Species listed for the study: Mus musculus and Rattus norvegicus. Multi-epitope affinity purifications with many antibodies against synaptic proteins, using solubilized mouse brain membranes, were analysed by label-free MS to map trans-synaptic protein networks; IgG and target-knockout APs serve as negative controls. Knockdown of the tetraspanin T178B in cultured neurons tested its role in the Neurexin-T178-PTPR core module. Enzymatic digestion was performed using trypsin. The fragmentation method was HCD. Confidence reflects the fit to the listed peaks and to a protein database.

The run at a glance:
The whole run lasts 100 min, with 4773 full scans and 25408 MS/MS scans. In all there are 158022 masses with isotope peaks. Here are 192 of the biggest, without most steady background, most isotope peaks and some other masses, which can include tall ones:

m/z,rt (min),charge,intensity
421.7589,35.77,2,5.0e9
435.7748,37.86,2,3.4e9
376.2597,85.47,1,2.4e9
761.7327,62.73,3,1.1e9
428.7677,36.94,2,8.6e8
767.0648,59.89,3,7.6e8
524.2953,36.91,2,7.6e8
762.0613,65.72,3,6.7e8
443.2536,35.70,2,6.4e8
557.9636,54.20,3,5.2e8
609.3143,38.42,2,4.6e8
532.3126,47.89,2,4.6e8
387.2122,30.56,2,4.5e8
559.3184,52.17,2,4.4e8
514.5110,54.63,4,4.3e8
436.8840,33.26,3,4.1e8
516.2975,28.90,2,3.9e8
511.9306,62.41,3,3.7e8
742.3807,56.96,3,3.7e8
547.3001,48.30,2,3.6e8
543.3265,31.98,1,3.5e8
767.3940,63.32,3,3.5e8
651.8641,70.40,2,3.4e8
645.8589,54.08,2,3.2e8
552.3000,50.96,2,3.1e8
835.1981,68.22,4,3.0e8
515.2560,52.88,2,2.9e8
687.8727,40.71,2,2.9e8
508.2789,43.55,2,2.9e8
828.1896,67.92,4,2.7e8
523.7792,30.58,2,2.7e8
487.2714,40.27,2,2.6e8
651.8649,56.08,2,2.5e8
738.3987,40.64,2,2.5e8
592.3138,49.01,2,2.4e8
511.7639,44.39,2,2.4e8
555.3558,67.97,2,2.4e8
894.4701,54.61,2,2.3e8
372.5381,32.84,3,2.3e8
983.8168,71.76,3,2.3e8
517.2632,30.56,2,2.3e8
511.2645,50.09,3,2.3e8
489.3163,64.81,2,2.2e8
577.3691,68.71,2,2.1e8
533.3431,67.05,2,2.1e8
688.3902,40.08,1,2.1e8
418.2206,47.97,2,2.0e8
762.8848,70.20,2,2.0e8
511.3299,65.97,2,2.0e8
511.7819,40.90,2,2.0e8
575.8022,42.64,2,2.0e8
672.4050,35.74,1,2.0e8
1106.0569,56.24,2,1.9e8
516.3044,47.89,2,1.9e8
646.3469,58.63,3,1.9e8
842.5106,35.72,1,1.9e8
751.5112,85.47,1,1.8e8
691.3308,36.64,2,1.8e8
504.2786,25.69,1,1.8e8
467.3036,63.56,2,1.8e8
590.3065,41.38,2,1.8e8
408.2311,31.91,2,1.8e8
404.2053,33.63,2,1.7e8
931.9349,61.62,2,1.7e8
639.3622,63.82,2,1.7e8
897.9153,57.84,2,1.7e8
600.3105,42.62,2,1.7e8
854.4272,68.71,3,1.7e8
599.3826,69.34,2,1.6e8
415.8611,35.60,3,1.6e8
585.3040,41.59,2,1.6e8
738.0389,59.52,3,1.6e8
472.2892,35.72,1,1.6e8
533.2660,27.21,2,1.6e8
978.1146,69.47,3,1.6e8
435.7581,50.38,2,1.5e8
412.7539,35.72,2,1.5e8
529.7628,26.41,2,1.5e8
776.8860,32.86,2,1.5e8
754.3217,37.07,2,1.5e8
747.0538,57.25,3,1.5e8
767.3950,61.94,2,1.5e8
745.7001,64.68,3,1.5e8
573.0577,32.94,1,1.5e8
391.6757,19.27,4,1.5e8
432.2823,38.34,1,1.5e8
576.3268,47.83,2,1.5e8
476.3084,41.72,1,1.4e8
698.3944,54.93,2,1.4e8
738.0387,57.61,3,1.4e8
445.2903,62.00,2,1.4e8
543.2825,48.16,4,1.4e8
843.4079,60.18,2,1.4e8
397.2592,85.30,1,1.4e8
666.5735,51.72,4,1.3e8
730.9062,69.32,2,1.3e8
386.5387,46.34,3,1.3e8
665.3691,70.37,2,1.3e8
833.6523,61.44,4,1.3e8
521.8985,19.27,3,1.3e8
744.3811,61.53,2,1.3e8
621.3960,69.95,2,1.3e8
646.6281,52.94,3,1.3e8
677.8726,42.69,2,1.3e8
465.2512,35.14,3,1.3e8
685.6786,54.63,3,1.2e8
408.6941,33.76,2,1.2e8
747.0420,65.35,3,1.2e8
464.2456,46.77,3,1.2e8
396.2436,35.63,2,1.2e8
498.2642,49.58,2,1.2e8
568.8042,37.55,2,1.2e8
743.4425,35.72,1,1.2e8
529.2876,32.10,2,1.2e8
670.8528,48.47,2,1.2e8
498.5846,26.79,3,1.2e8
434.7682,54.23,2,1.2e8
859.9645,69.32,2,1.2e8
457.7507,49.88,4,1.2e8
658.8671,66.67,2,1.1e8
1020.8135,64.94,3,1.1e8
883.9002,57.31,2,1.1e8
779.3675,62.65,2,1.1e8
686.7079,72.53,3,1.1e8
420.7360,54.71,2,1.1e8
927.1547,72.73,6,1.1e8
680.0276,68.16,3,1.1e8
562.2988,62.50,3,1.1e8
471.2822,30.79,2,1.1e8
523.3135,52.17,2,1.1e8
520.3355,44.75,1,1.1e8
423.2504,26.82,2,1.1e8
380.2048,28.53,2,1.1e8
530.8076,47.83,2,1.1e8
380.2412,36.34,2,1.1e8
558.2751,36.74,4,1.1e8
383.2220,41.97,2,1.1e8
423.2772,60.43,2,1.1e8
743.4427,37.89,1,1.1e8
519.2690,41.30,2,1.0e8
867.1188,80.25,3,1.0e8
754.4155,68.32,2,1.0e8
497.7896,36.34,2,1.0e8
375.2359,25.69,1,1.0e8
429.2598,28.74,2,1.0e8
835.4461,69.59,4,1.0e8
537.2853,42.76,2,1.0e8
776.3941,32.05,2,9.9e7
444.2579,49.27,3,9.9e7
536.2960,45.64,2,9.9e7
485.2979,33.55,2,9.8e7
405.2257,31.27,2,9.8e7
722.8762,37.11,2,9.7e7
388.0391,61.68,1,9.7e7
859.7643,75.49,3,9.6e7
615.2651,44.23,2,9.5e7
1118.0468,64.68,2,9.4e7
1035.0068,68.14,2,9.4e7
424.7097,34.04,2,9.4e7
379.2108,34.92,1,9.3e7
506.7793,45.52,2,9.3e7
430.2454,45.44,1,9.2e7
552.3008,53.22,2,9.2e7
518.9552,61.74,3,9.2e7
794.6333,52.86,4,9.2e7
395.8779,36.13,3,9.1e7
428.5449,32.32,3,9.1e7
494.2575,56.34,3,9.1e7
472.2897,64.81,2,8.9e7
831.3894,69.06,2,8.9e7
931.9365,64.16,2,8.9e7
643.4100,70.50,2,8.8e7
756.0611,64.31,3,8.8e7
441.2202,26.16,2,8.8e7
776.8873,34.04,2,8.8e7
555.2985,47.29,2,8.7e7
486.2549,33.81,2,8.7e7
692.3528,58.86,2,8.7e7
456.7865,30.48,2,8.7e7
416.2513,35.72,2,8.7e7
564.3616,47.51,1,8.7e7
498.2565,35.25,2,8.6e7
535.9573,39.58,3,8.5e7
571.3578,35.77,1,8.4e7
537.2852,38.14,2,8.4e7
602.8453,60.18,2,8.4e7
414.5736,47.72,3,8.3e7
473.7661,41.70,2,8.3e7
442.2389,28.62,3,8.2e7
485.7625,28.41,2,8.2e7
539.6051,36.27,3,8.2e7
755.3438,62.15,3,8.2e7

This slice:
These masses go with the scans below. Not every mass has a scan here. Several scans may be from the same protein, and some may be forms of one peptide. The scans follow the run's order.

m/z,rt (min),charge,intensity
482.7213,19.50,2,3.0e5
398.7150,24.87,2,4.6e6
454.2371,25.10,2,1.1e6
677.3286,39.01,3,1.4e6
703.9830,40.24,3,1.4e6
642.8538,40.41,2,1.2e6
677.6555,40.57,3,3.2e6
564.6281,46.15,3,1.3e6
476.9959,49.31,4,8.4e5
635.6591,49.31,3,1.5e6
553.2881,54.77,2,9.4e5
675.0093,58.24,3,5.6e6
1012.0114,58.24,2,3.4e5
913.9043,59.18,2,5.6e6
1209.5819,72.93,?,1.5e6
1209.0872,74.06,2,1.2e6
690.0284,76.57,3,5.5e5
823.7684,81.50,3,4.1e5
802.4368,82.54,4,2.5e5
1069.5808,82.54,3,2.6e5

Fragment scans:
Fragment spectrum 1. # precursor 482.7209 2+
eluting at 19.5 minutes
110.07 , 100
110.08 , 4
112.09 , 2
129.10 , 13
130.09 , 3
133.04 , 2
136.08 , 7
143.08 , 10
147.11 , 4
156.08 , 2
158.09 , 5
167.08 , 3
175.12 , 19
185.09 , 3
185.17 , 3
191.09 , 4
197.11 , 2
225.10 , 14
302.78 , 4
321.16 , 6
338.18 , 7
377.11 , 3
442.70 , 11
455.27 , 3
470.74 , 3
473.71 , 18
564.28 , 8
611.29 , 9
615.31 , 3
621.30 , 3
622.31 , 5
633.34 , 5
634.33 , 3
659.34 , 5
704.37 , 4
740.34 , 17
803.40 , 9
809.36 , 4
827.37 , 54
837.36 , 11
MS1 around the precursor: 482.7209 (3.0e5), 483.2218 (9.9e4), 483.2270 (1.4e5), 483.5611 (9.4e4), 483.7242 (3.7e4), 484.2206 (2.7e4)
Assignments:
110.07  imm. H
112.09  imm. R-NH3
133.04  imm. C(cam)
136.08  imm. Y
158.09  y(1)-NH3
175.12  y(1)
197.11  a(2)
225.10  b(2)
321.16  y(2)-NH3
338.18  y(2)
377.11  int SEC[Carbamidomethyl]
473.71  p-H2O(2+)
611.29  y(4)
740.34  y(5)
809.36  y(6)-H2O
827.37  y(6)
Leading candidate: HSEC[Carbamidomethyl]IYR (very strong)

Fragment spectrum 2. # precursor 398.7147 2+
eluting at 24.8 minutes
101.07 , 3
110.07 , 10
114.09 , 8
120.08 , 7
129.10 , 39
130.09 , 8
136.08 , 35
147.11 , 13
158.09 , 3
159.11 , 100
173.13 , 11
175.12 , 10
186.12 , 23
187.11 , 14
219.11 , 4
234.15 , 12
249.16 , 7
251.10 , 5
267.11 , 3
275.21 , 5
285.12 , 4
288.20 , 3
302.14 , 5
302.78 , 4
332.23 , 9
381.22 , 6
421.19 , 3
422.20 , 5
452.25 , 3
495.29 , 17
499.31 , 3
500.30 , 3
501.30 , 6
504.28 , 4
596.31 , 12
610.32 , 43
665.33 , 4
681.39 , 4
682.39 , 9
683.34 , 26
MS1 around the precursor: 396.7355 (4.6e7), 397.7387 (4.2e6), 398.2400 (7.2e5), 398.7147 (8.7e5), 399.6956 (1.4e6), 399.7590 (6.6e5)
Assignments:
120.08  imm. F
129.10  y(1)-H2O
130.09  y(1)-NH3
147.11  y(1)
173.13  a(2)
234.15  y(2)
381.22  y(3)
452.25  y(4)
596.31  y(6)
665.33  y(7)-H2O
683.34  y(7)
Leading candidate: ISGSAFSK (very strong)

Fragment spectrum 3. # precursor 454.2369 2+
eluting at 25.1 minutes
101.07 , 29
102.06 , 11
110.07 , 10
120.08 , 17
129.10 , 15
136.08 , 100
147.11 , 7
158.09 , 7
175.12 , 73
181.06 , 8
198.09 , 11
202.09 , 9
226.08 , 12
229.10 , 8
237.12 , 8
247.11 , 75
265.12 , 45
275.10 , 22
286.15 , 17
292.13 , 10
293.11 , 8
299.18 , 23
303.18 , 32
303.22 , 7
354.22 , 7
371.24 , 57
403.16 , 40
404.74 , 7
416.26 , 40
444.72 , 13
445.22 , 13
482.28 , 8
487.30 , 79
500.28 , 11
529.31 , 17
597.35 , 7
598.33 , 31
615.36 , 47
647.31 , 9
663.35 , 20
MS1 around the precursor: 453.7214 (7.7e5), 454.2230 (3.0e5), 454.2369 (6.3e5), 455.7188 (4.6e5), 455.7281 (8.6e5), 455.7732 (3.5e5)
Assignments:
101.07  imm. Q
102.06  a(1)
136.08  imm. Y
158.09  y(1)-NH3
175.12  y(1)
265.12  a(2)
275.10  b(2)-H2O
286.15  y(2)-NH3
292.13  int YQ
293.11  b(2)
303.18  y(2)
403.16  b(3)-H2O
416.26  y(3)
487.30  y(4)
598.33  y(5)-NH3
615.36  y(5)
Leading candidate: EYQALQR (very strong)

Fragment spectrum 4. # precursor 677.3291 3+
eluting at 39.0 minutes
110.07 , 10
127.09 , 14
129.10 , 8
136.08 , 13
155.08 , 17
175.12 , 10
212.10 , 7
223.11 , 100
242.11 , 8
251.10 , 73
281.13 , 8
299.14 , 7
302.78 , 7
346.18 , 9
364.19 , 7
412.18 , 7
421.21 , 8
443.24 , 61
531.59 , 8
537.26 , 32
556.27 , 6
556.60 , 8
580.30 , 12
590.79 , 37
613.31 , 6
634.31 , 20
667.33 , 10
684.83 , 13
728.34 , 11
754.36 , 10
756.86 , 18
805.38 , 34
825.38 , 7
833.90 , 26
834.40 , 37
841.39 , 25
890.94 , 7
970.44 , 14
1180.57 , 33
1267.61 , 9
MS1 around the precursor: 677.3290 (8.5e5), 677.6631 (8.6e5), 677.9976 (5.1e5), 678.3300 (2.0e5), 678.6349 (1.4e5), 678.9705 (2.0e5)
Assignments:
110.07  imm. H
127.09  int GP-CO
136.08  imm. Y
155.08  int GP
175.12  y(1)
212.10  int PN
223.11  a(2)
242.11  int PGS
251.10  b(2)
299.14  int GPGS
346.18  y(3)
364.19  b(3)
421.21  b(4)
443.24  y(4)
556.27  y(17)(3+)
556.60  y(17)(3+)+i
580.30  y(5)
590.79  y(11)(2+)
634.31  y(12)(2+)
667.33  y(6)
684.83  y(13)(2+)
728.34  y(14)(2+)
754.36  y(7)
756.86  y(15)(2+)
805.38  y(16)(2+)
825.38  y(17)-NH3(2+)
833.90  y(17)(2+)
834.40  y(17)(2+)+i
841.39  y(8)
970.44  y(9)
1180.57  y(11)
1267.61  y(12)
Leading candidate: SYLGPGSTSPLESSSHPNGR (very strong)

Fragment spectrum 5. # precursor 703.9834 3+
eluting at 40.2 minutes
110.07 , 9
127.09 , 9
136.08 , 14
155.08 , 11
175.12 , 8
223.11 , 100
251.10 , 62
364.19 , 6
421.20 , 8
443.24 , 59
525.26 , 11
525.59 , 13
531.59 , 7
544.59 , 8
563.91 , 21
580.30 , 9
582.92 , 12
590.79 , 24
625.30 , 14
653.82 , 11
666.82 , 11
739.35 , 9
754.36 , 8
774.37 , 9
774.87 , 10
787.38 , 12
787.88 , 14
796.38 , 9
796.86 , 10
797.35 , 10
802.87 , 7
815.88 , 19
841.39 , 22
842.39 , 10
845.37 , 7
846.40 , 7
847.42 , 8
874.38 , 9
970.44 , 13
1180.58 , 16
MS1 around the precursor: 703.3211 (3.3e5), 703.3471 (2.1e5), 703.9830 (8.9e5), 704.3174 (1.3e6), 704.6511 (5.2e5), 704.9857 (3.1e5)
Compared with scan 4, this peptide measures about 79.96 Da heavier. Recurring here: that scan's y(1), y(4), y(5), y(7), y(8), y(9), y(11) and y(11)(2+). Moved by the same mass, divided by the ion's charge: that scan's y(16)(2+) to 845.37, y(17)(3+) to 582.92.
Assignments:
110.07  imm. H
127.09  int GP-CO
136.08  imm. Y
155.08  int GP
175.12  y(1)
223.11  a(2)
251.10  b(2)
364.19  b(3)
443.24  y(4)
580.30  y(5)
582.92  y(17)(3+)
590.79  y(11)(2+)
625.30  y(12)-H3PO4(2+)
754.36  y(7)
796.38  y(16)-H3PO4(2+)
841.39  y(8)
845.37  y(16)(2+)
970.44  y(9)
1180.58  y(11)
Leading candidate: SYLGPGSTS[Phospho]PLESSSHPNGR (strong)

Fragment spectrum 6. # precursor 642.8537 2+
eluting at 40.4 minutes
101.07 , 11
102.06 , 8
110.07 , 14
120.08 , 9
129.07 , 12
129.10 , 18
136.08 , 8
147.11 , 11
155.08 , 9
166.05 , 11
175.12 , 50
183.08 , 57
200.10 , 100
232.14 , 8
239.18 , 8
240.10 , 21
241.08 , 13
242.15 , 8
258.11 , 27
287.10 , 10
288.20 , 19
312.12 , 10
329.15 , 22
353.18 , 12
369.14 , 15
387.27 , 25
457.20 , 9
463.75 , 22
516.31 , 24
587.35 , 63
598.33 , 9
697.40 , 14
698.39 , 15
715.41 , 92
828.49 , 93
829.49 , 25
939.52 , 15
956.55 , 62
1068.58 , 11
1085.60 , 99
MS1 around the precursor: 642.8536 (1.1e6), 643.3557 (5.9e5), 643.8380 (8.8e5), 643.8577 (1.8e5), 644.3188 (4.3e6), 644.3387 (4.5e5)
Assignments:
101.07  imm. Q
102.06  imm. E
175.12  y(1)
183.08  b(2)-NH3
200.10  b(2)
240.10  int QE-H2O
242.15  int QL
258.11  int QE
288.20  y(2)
312.12  b(3)-NH3
329.15  b(3)
387.27  y(3)
457.20  b(4)
516.31  y(4)
587.35  y(5)
598.33  y(10)-H2O(2+)
697.40  y(6)-H2O
698.39  y(6)-NH3
715.41  y(6)
828.49  y(7)
939.52  y(8)-NH3
956.55  y(8)
1085.60  y(9)
Leading candidate: AQEQLQAEVLR (very strong)

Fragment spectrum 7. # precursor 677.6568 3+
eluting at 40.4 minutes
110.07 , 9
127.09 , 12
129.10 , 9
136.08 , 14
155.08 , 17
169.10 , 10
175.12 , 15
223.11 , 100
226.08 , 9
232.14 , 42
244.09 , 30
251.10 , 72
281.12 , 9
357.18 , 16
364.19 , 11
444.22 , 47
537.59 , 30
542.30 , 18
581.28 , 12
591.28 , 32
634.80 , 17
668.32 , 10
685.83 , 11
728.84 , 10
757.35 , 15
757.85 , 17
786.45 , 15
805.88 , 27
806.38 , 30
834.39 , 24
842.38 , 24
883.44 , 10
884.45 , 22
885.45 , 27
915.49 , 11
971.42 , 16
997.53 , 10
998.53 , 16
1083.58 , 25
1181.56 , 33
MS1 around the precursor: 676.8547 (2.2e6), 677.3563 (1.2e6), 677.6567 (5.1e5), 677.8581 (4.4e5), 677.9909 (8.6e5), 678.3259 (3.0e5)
Compared with scan 4, the neutral mass is about 0.98 Da heavier. Recurring here: scan 4's b(2), b(3) and y(1). Shifted by that mass: scan 4's y(4) to 444.22, y(5) to 581.28, y(8) to 842.38, y(9) to 971.42, y(11) to 1181.56.
Assignments:
110.07  imm. H
127.09  int GP-CO
136.08  imm. Y
155.08  int GP
175.12  y(1)
223.11  a(2)
232.14  y(2)
251.10  b(2)
364.19  b(3)
444.22  y(4)
581.28  y(5)
591.28  y(11)(2+)
634.80  y(12)(2+)
728.84  y(14)(2+)
757.35  y(15)(2+)
757.85  y(15)(2+)+i
805.88  y(16)(2+)
806.38  y(16)(2+)+i
834.39  y(17)(2+)
842.38  y(8)
971.42  y(9)
1181.56  y(11)
Leading candidate: SYLGPGSTSPLESSSHPN[Deamidated]GR (very strong)

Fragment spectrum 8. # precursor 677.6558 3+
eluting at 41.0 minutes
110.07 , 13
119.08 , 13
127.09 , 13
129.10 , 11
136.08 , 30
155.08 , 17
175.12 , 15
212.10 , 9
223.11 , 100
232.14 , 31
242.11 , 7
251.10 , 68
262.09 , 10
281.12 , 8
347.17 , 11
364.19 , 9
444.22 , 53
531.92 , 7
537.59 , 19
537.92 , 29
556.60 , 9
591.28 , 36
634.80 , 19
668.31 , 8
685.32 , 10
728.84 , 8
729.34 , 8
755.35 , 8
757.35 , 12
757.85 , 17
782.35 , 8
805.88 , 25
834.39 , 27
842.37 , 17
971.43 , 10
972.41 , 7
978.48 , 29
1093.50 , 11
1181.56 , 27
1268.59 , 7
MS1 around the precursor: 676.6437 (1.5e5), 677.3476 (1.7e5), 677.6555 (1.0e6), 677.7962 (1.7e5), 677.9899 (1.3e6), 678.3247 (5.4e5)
The same precursor as scan 7. Recurring here: scan 7's y(9), y(11), y(11)(2+), y(12)(2+), y(14)(2+), y(15)(2+), y(16)(2+) and y(17)(2+).
Assignments:
110.07  imm. H
127.09  int GP-CO
136.08  imm. Y
155.08  int GP
175.12  y(1)
212.10  int GPG
223.11  a(2)
232.14  y(2)
242.11  int PGS
251.10  b(2)
347.17  y(3)
364.19  b(3)
444.22  y(4)
556.60  y(17)(3+)
591.28  y(11)(2+)
634.80  y(12)(2+)
668.31  y(6)
685.32  y(13)(2+)
728.84  y(14)(2+)
729.34  y(14)(2+)+i
755.35  y(7)
757.35  y(15)(2+)
757.85  y(15)(2+)+i
805.88  y(16)(2+)
834.39  y(17)(2+)
842.37  y(8)
971.43  y(9)
1181.56  y(11)
1268.59  y(12)
Leading candidate: SYLGPGSTSPLESSSHPN[Deamidated]GR (very strong)

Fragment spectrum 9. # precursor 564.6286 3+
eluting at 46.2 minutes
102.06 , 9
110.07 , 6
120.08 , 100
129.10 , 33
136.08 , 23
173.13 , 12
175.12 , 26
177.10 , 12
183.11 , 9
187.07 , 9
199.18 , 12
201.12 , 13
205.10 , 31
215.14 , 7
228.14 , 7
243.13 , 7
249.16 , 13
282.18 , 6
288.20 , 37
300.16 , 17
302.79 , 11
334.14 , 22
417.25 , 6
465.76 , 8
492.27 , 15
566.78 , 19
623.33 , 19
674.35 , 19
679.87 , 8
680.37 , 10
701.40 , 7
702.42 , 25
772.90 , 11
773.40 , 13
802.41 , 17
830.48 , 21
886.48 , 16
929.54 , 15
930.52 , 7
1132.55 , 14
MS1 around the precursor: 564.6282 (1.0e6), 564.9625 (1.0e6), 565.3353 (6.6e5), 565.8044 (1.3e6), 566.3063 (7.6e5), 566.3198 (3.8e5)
Assignments:
102.06  imm. E
120.08  imm. F
173.13  int LS-CO
175.12  y(1)
177.10  a(2)
183.11  int LS-H2O
187.07  int GE
201.12  int LS
205.10  b(2)
215.14  int EL-CO
243.13  int EL
288.20  y(2)
300.16  int GEL
334.14  b(3)
417.25  y(3)
465.76  y(7)(2+)
566.78  y(9)(2+)
623.33  y(10)(2+)
674.35  y(5)
679.87  y(11)(2+)
680.37  y(11)(2+)+i
772.90  y(13)(2+)
773.40  y(13)(2+)+i
802.41  y(6)
1132.55  y(9)
Leading candidate: FGELLSDKQQEELR (very strong)

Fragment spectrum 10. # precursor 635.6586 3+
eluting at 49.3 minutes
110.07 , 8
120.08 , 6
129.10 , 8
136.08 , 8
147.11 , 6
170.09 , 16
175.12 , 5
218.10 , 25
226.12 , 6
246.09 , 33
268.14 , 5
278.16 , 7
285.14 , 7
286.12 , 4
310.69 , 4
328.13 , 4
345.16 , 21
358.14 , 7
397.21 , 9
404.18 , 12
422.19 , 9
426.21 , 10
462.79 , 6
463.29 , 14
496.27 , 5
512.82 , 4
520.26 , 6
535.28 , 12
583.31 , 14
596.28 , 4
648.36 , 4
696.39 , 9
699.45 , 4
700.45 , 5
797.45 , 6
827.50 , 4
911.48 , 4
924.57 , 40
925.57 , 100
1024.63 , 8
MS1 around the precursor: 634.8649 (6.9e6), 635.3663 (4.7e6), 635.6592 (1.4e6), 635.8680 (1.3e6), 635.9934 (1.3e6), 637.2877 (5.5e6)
Assignments:
110.07  imm. H
120.08  imm. F
129.10  y(1)-H2O
136.08  imm. Y
147.11  y(1)
268.14  b(4)(2+)
285.14  b(2)
397.21  y(3)
404.18  b(3)-H2O
422.19  b(3)
496.27  y(4)
535.28  b(4)
583.31  y(5)
596.28  b(11)-H2O(2+)
648.36  b(5)
696.39  y(6)
797.45  y(7)
911.48  y(8)
Leading candidate: HFHLLSDGSNTLSVSYK (very strong)

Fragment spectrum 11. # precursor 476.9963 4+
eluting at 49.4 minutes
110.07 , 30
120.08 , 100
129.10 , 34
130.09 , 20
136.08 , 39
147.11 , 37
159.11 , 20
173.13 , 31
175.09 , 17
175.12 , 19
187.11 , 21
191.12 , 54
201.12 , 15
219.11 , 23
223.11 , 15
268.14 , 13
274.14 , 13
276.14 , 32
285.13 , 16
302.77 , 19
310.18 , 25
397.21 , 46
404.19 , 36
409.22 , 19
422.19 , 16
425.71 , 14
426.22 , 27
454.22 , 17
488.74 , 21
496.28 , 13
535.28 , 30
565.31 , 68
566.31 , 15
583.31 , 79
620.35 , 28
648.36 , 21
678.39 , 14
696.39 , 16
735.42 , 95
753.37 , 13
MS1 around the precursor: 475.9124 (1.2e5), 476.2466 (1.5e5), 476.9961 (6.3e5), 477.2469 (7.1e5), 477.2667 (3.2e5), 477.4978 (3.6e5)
The same neutral mass as scan 10, in a different charge state and at about the same time. The peaks in common include that scan's b(4), b(4)(2+), b(5), y(1), y(3), y(4), y(5) and y(6).
Assignments:
110.07  imm. H
120.08  imm. F
129.10  y(1)-H2O
130.09  y(1)-NH3
136.08  imm. Y
147.11  y(1)
159.11  int SV-CO
173.13  int LS-CO
187.11  int SV
201.12  int LS
268.14  b(4)(2+)
274.14  int SVS
285.13  b(2)
310.18  y(2)
397.21  y(3)
404.19  b(3)-H2O
422.19  b(3)
425.71  b(7)(2+)
454.22  b(8)(2+)
488.74  b(9)-H2O(2+)
496.28  y(4)
535.28  b(4)
583.31  y(5)
648.36  b(5)
678.39  y(6)-H2O
696.39  y(6)
Leading candidate: HFHLLSDGSNTLSVSYK (very strong)

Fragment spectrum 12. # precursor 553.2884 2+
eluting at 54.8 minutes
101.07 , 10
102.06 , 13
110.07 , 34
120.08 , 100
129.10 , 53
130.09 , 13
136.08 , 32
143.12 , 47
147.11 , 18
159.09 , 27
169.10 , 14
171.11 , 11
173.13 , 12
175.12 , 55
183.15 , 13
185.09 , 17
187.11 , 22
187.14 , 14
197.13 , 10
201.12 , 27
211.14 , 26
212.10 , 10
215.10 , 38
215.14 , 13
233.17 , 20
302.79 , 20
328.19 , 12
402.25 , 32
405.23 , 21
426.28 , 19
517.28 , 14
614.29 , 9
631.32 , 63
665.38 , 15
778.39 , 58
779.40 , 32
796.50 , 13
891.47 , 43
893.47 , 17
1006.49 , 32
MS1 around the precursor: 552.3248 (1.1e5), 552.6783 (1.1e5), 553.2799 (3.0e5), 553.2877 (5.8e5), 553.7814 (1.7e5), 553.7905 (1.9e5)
Assignments:
120.08  imm. F
175.12  y(1)
187.11  a(2)
215.10  b(2)
328.19  b(3)
402.25  y(3)
517.28  y(4)
614.29  y(5)-NH3
631.32  y(5)
778.39  y(6)
891.47  y(7)
1006.49  y(8)
Leading candidate: VDLFNDLNR (very strong)

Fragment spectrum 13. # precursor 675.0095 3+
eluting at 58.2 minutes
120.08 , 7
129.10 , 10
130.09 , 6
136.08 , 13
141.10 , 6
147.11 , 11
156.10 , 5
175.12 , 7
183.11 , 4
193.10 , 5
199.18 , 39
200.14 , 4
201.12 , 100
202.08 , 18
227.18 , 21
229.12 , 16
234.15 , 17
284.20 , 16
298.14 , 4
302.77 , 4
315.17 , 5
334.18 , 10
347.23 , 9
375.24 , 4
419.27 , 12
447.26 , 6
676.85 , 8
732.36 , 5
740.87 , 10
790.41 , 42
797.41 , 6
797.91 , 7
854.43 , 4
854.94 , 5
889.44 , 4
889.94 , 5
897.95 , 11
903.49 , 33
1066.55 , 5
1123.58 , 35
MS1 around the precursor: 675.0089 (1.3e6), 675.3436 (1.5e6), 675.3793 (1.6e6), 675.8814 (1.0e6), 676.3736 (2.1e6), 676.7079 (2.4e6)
Assignments:
120.08  imm. F
129.10  y(1)-H2O
130.09  y(1)-NH3
147.11  y(1)
201.12  a(2)
229.12  b(2)
234.15  y(2)
298.14  b(3)-H2O
315.17  int ISN
347.23  y(3)
732.36  y(12)-NH3(2+)
740.87  y(12)(2+)
797.41  y(13)(2+)
797.91  y(13)(2+)+i
854.43  y(14)(2+)
854.94  y(14)(2+)+i
889.44  y(15)-NH3(2+)
889.94  y(15)-NH3(2+)+i
897.95  y(15)(2+)
Leading candidate: DISNLEENDETRFILSK (strong)

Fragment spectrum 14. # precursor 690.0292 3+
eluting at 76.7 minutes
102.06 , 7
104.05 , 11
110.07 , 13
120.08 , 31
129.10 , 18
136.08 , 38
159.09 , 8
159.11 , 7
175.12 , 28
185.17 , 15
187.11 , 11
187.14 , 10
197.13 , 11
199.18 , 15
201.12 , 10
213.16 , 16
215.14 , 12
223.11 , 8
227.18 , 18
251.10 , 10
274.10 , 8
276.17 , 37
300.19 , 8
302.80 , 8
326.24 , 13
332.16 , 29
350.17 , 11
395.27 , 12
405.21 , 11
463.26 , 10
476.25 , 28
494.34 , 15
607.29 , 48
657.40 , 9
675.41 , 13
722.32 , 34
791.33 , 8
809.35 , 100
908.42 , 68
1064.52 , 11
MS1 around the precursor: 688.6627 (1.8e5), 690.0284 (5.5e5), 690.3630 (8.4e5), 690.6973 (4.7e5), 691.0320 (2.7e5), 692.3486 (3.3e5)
Assignments:
102.06  imm. E
104.05  imm. M
136.08  imm. Y
159.11  int SV-CO
175.12  y(1)
185.17  int VL-CO
187.11  int SV
187.14  int LT-CO
197.13  int LT-H2O
199.18  int LL-CO
213.16  int VL
215.14  int LT
223.11  a(2)
227.18  int LL
251.10  b(2)
274.10  int TDG
276.17  y(2)
300.19  int SVL
326.24  int VLL
332.16  b(3)-H2O
350.17  b(3)
405.21  y(3)
463.26  b(4)
476.25  y(4)
607.29  y(5)
657.40  b(6)-H2O
675.41  b(6)
722.32  y(6)
809.35  y(7)
908.42  y(8)
1064.52  y(10)
Leading candidate: YSVLLVLTDGVVSDMAETR (very strong)

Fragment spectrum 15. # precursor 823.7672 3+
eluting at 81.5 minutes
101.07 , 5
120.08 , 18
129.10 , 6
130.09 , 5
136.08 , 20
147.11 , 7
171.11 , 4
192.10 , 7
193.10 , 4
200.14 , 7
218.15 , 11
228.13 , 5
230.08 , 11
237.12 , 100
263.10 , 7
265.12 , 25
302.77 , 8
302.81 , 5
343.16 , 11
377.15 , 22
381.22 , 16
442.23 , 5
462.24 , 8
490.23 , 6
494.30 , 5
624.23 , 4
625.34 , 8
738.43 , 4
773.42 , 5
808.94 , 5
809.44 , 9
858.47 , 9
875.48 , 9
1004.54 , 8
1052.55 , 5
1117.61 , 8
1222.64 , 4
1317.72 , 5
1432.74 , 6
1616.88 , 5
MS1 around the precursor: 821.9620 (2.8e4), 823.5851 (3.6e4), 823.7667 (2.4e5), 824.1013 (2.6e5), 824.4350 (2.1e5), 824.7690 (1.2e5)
Assignments:
120.08  imm. F
129.10  y(1)-H2O
130.09  y(1)-NH3
136.08  imm. Y
147.11  y(1)
171.11  int VA
200.14  y(2)-H2O
218.15  y(2)
228.13  int NI
230.08  int DN
237.12  a(2)
263.10  int FD
265.12  b(2)
343.16  int DNI
377.15  int FDN
381.22  y(3)
442.23  int DNIV
490.23  int FDNI
494.30  y(4)
624.23  b(5)-NH3
625.34  y(5)
738.43  y(6)
773.42  y(13)(2+)
808.94  y(14)(2+)
809.44  y(14)(2+)+i
858.47  y(15)(2+)
875.48  y(7)
1004.54  y(8)
1117.61  y(9)
1317.72  y(11)
1432.74  y(12)
1616.88  y(14)
Leading candidate: TYFDNIVAIDSLLEHIMIYAK (very strong)

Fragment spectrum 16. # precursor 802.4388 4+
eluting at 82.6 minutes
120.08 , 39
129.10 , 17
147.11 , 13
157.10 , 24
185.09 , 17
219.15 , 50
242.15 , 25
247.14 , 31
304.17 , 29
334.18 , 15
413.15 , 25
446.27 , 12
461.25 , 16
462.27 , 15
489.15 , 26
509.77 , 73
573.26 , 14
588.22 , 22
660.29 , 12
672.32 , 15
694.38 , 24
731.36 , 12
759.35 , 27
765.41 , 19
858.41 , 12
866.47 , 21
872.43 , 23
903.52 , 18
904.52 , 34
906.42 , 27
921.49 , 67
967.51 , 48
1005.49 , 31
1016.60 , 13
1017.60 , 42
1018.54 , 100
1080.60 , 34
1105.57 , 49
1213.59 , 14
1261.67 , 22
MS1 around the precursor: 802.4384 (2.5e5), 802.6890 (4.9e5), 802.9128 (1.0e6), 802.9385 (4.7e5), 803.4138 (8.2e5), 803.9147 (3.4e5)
Assignments:
120.08  imm. F
129.10  y(1)-H2O
147.11  y(1)
157.10  int GV
185.09  int SP
219.15  a(2)
242.15  int IQ
247.14  b(2)
334.18  b(3)
446.27  y(3)
461.25  y(8)(2+)
509.77  y(9)(2+)
672.32  int PLC[Carbamidomethyl]MAV
906.42  b(8)
921.49  y(8)
1005.49  b(9)
1018.54  y(9)
1105.57  y(10)
1261.67  y(12)
Leading candidate: FVSPLC[Carbamidomethyl]MAVLTTASIIQLGVSPPGYSAWIK (strong)

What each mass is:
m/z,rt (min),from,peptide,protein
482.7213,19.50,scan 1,HSEC[Carbamidomethyl]IYR,Pde10a
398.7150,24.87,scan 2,ISGSAFSK,Pde10a
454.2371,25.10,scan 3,EYQALQR,Jakmip2 (or a close relative)
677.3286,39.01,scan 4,SYLGPGSTSPLESSSHPNGR,Slc6a17
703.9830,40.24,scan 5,SYLGPGSTS[Phospho]PLESSSHPNGR,Slc6a17
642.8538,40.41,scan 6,AQEQLQAEVLR,Jakmip2
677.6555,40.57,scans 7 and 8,SYLGPGSTSPLESSSHPN[Deamidated]GR,Slc6a17
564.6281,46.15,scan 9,FGELLSDKQQEELR,Jakmip2
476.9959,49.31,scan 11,HFHLLSDGSNTLSVSYK,Slc6a17
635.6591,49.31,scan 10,HFHLLSDGSNTLSVSYK,Slc6a17
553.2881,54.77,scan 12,VDLFNDLNR,C2cd5
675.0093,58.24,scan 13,DISNLEENDETRFILSK,Slc6a17
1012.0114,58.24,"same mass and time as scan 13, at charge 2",DISNLEENDETRFILSK,Slc6a17
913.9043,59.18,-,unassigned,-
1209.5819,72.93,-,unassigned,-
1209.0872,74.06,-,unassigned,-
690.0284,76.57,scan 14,YSVLLVLTDGVVSDMAETR,Cpne6
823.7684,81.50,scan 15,TYFDNIVAIDSLLEHIMIYAK,Pde10a
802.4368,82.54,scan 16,FVSPLC[Carbamidomethyl]MAVLTTASIIQLGVSPPGYSAWIK,Slc6a17
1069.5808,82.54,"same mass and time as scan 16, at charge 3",FVSPLC[Carbamidomethyl]MAVLTTASIIQLGVSPPGYSAWIK,Slc6a17

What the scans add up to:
- Scans 1, 2 and 15: 3 peptides of cAMP and cAMP-inhibited cGMP 3',5'-cyclic phosphodiesterase 10A (Pde10a, Q8CA95, Mus musculus). These scans cover residues 263-283, 392-399 and 427-433 of its 790 residues.
- Scans 3, 6 and 9: 3 peptides of Janus kinase and microtubule interacting protein 2 (Jakmip2, D3YXK0, Mus musculus). These scans cover residues 484-490, 511-521 and 735-748 of its 820 residues. 1 of the peptides could also come from a close relative.
- Scans 4, 5, 7, 8, 10, 11, 13 and 16: 4 peptides of Sodium-dependent neutral amino acid transporter SLC6A17 (Slc6a17, P31662, Rattus norvegicus). These scans cover residues 574-603, 640-656, 663-679 and 693-712 of its 727 residues.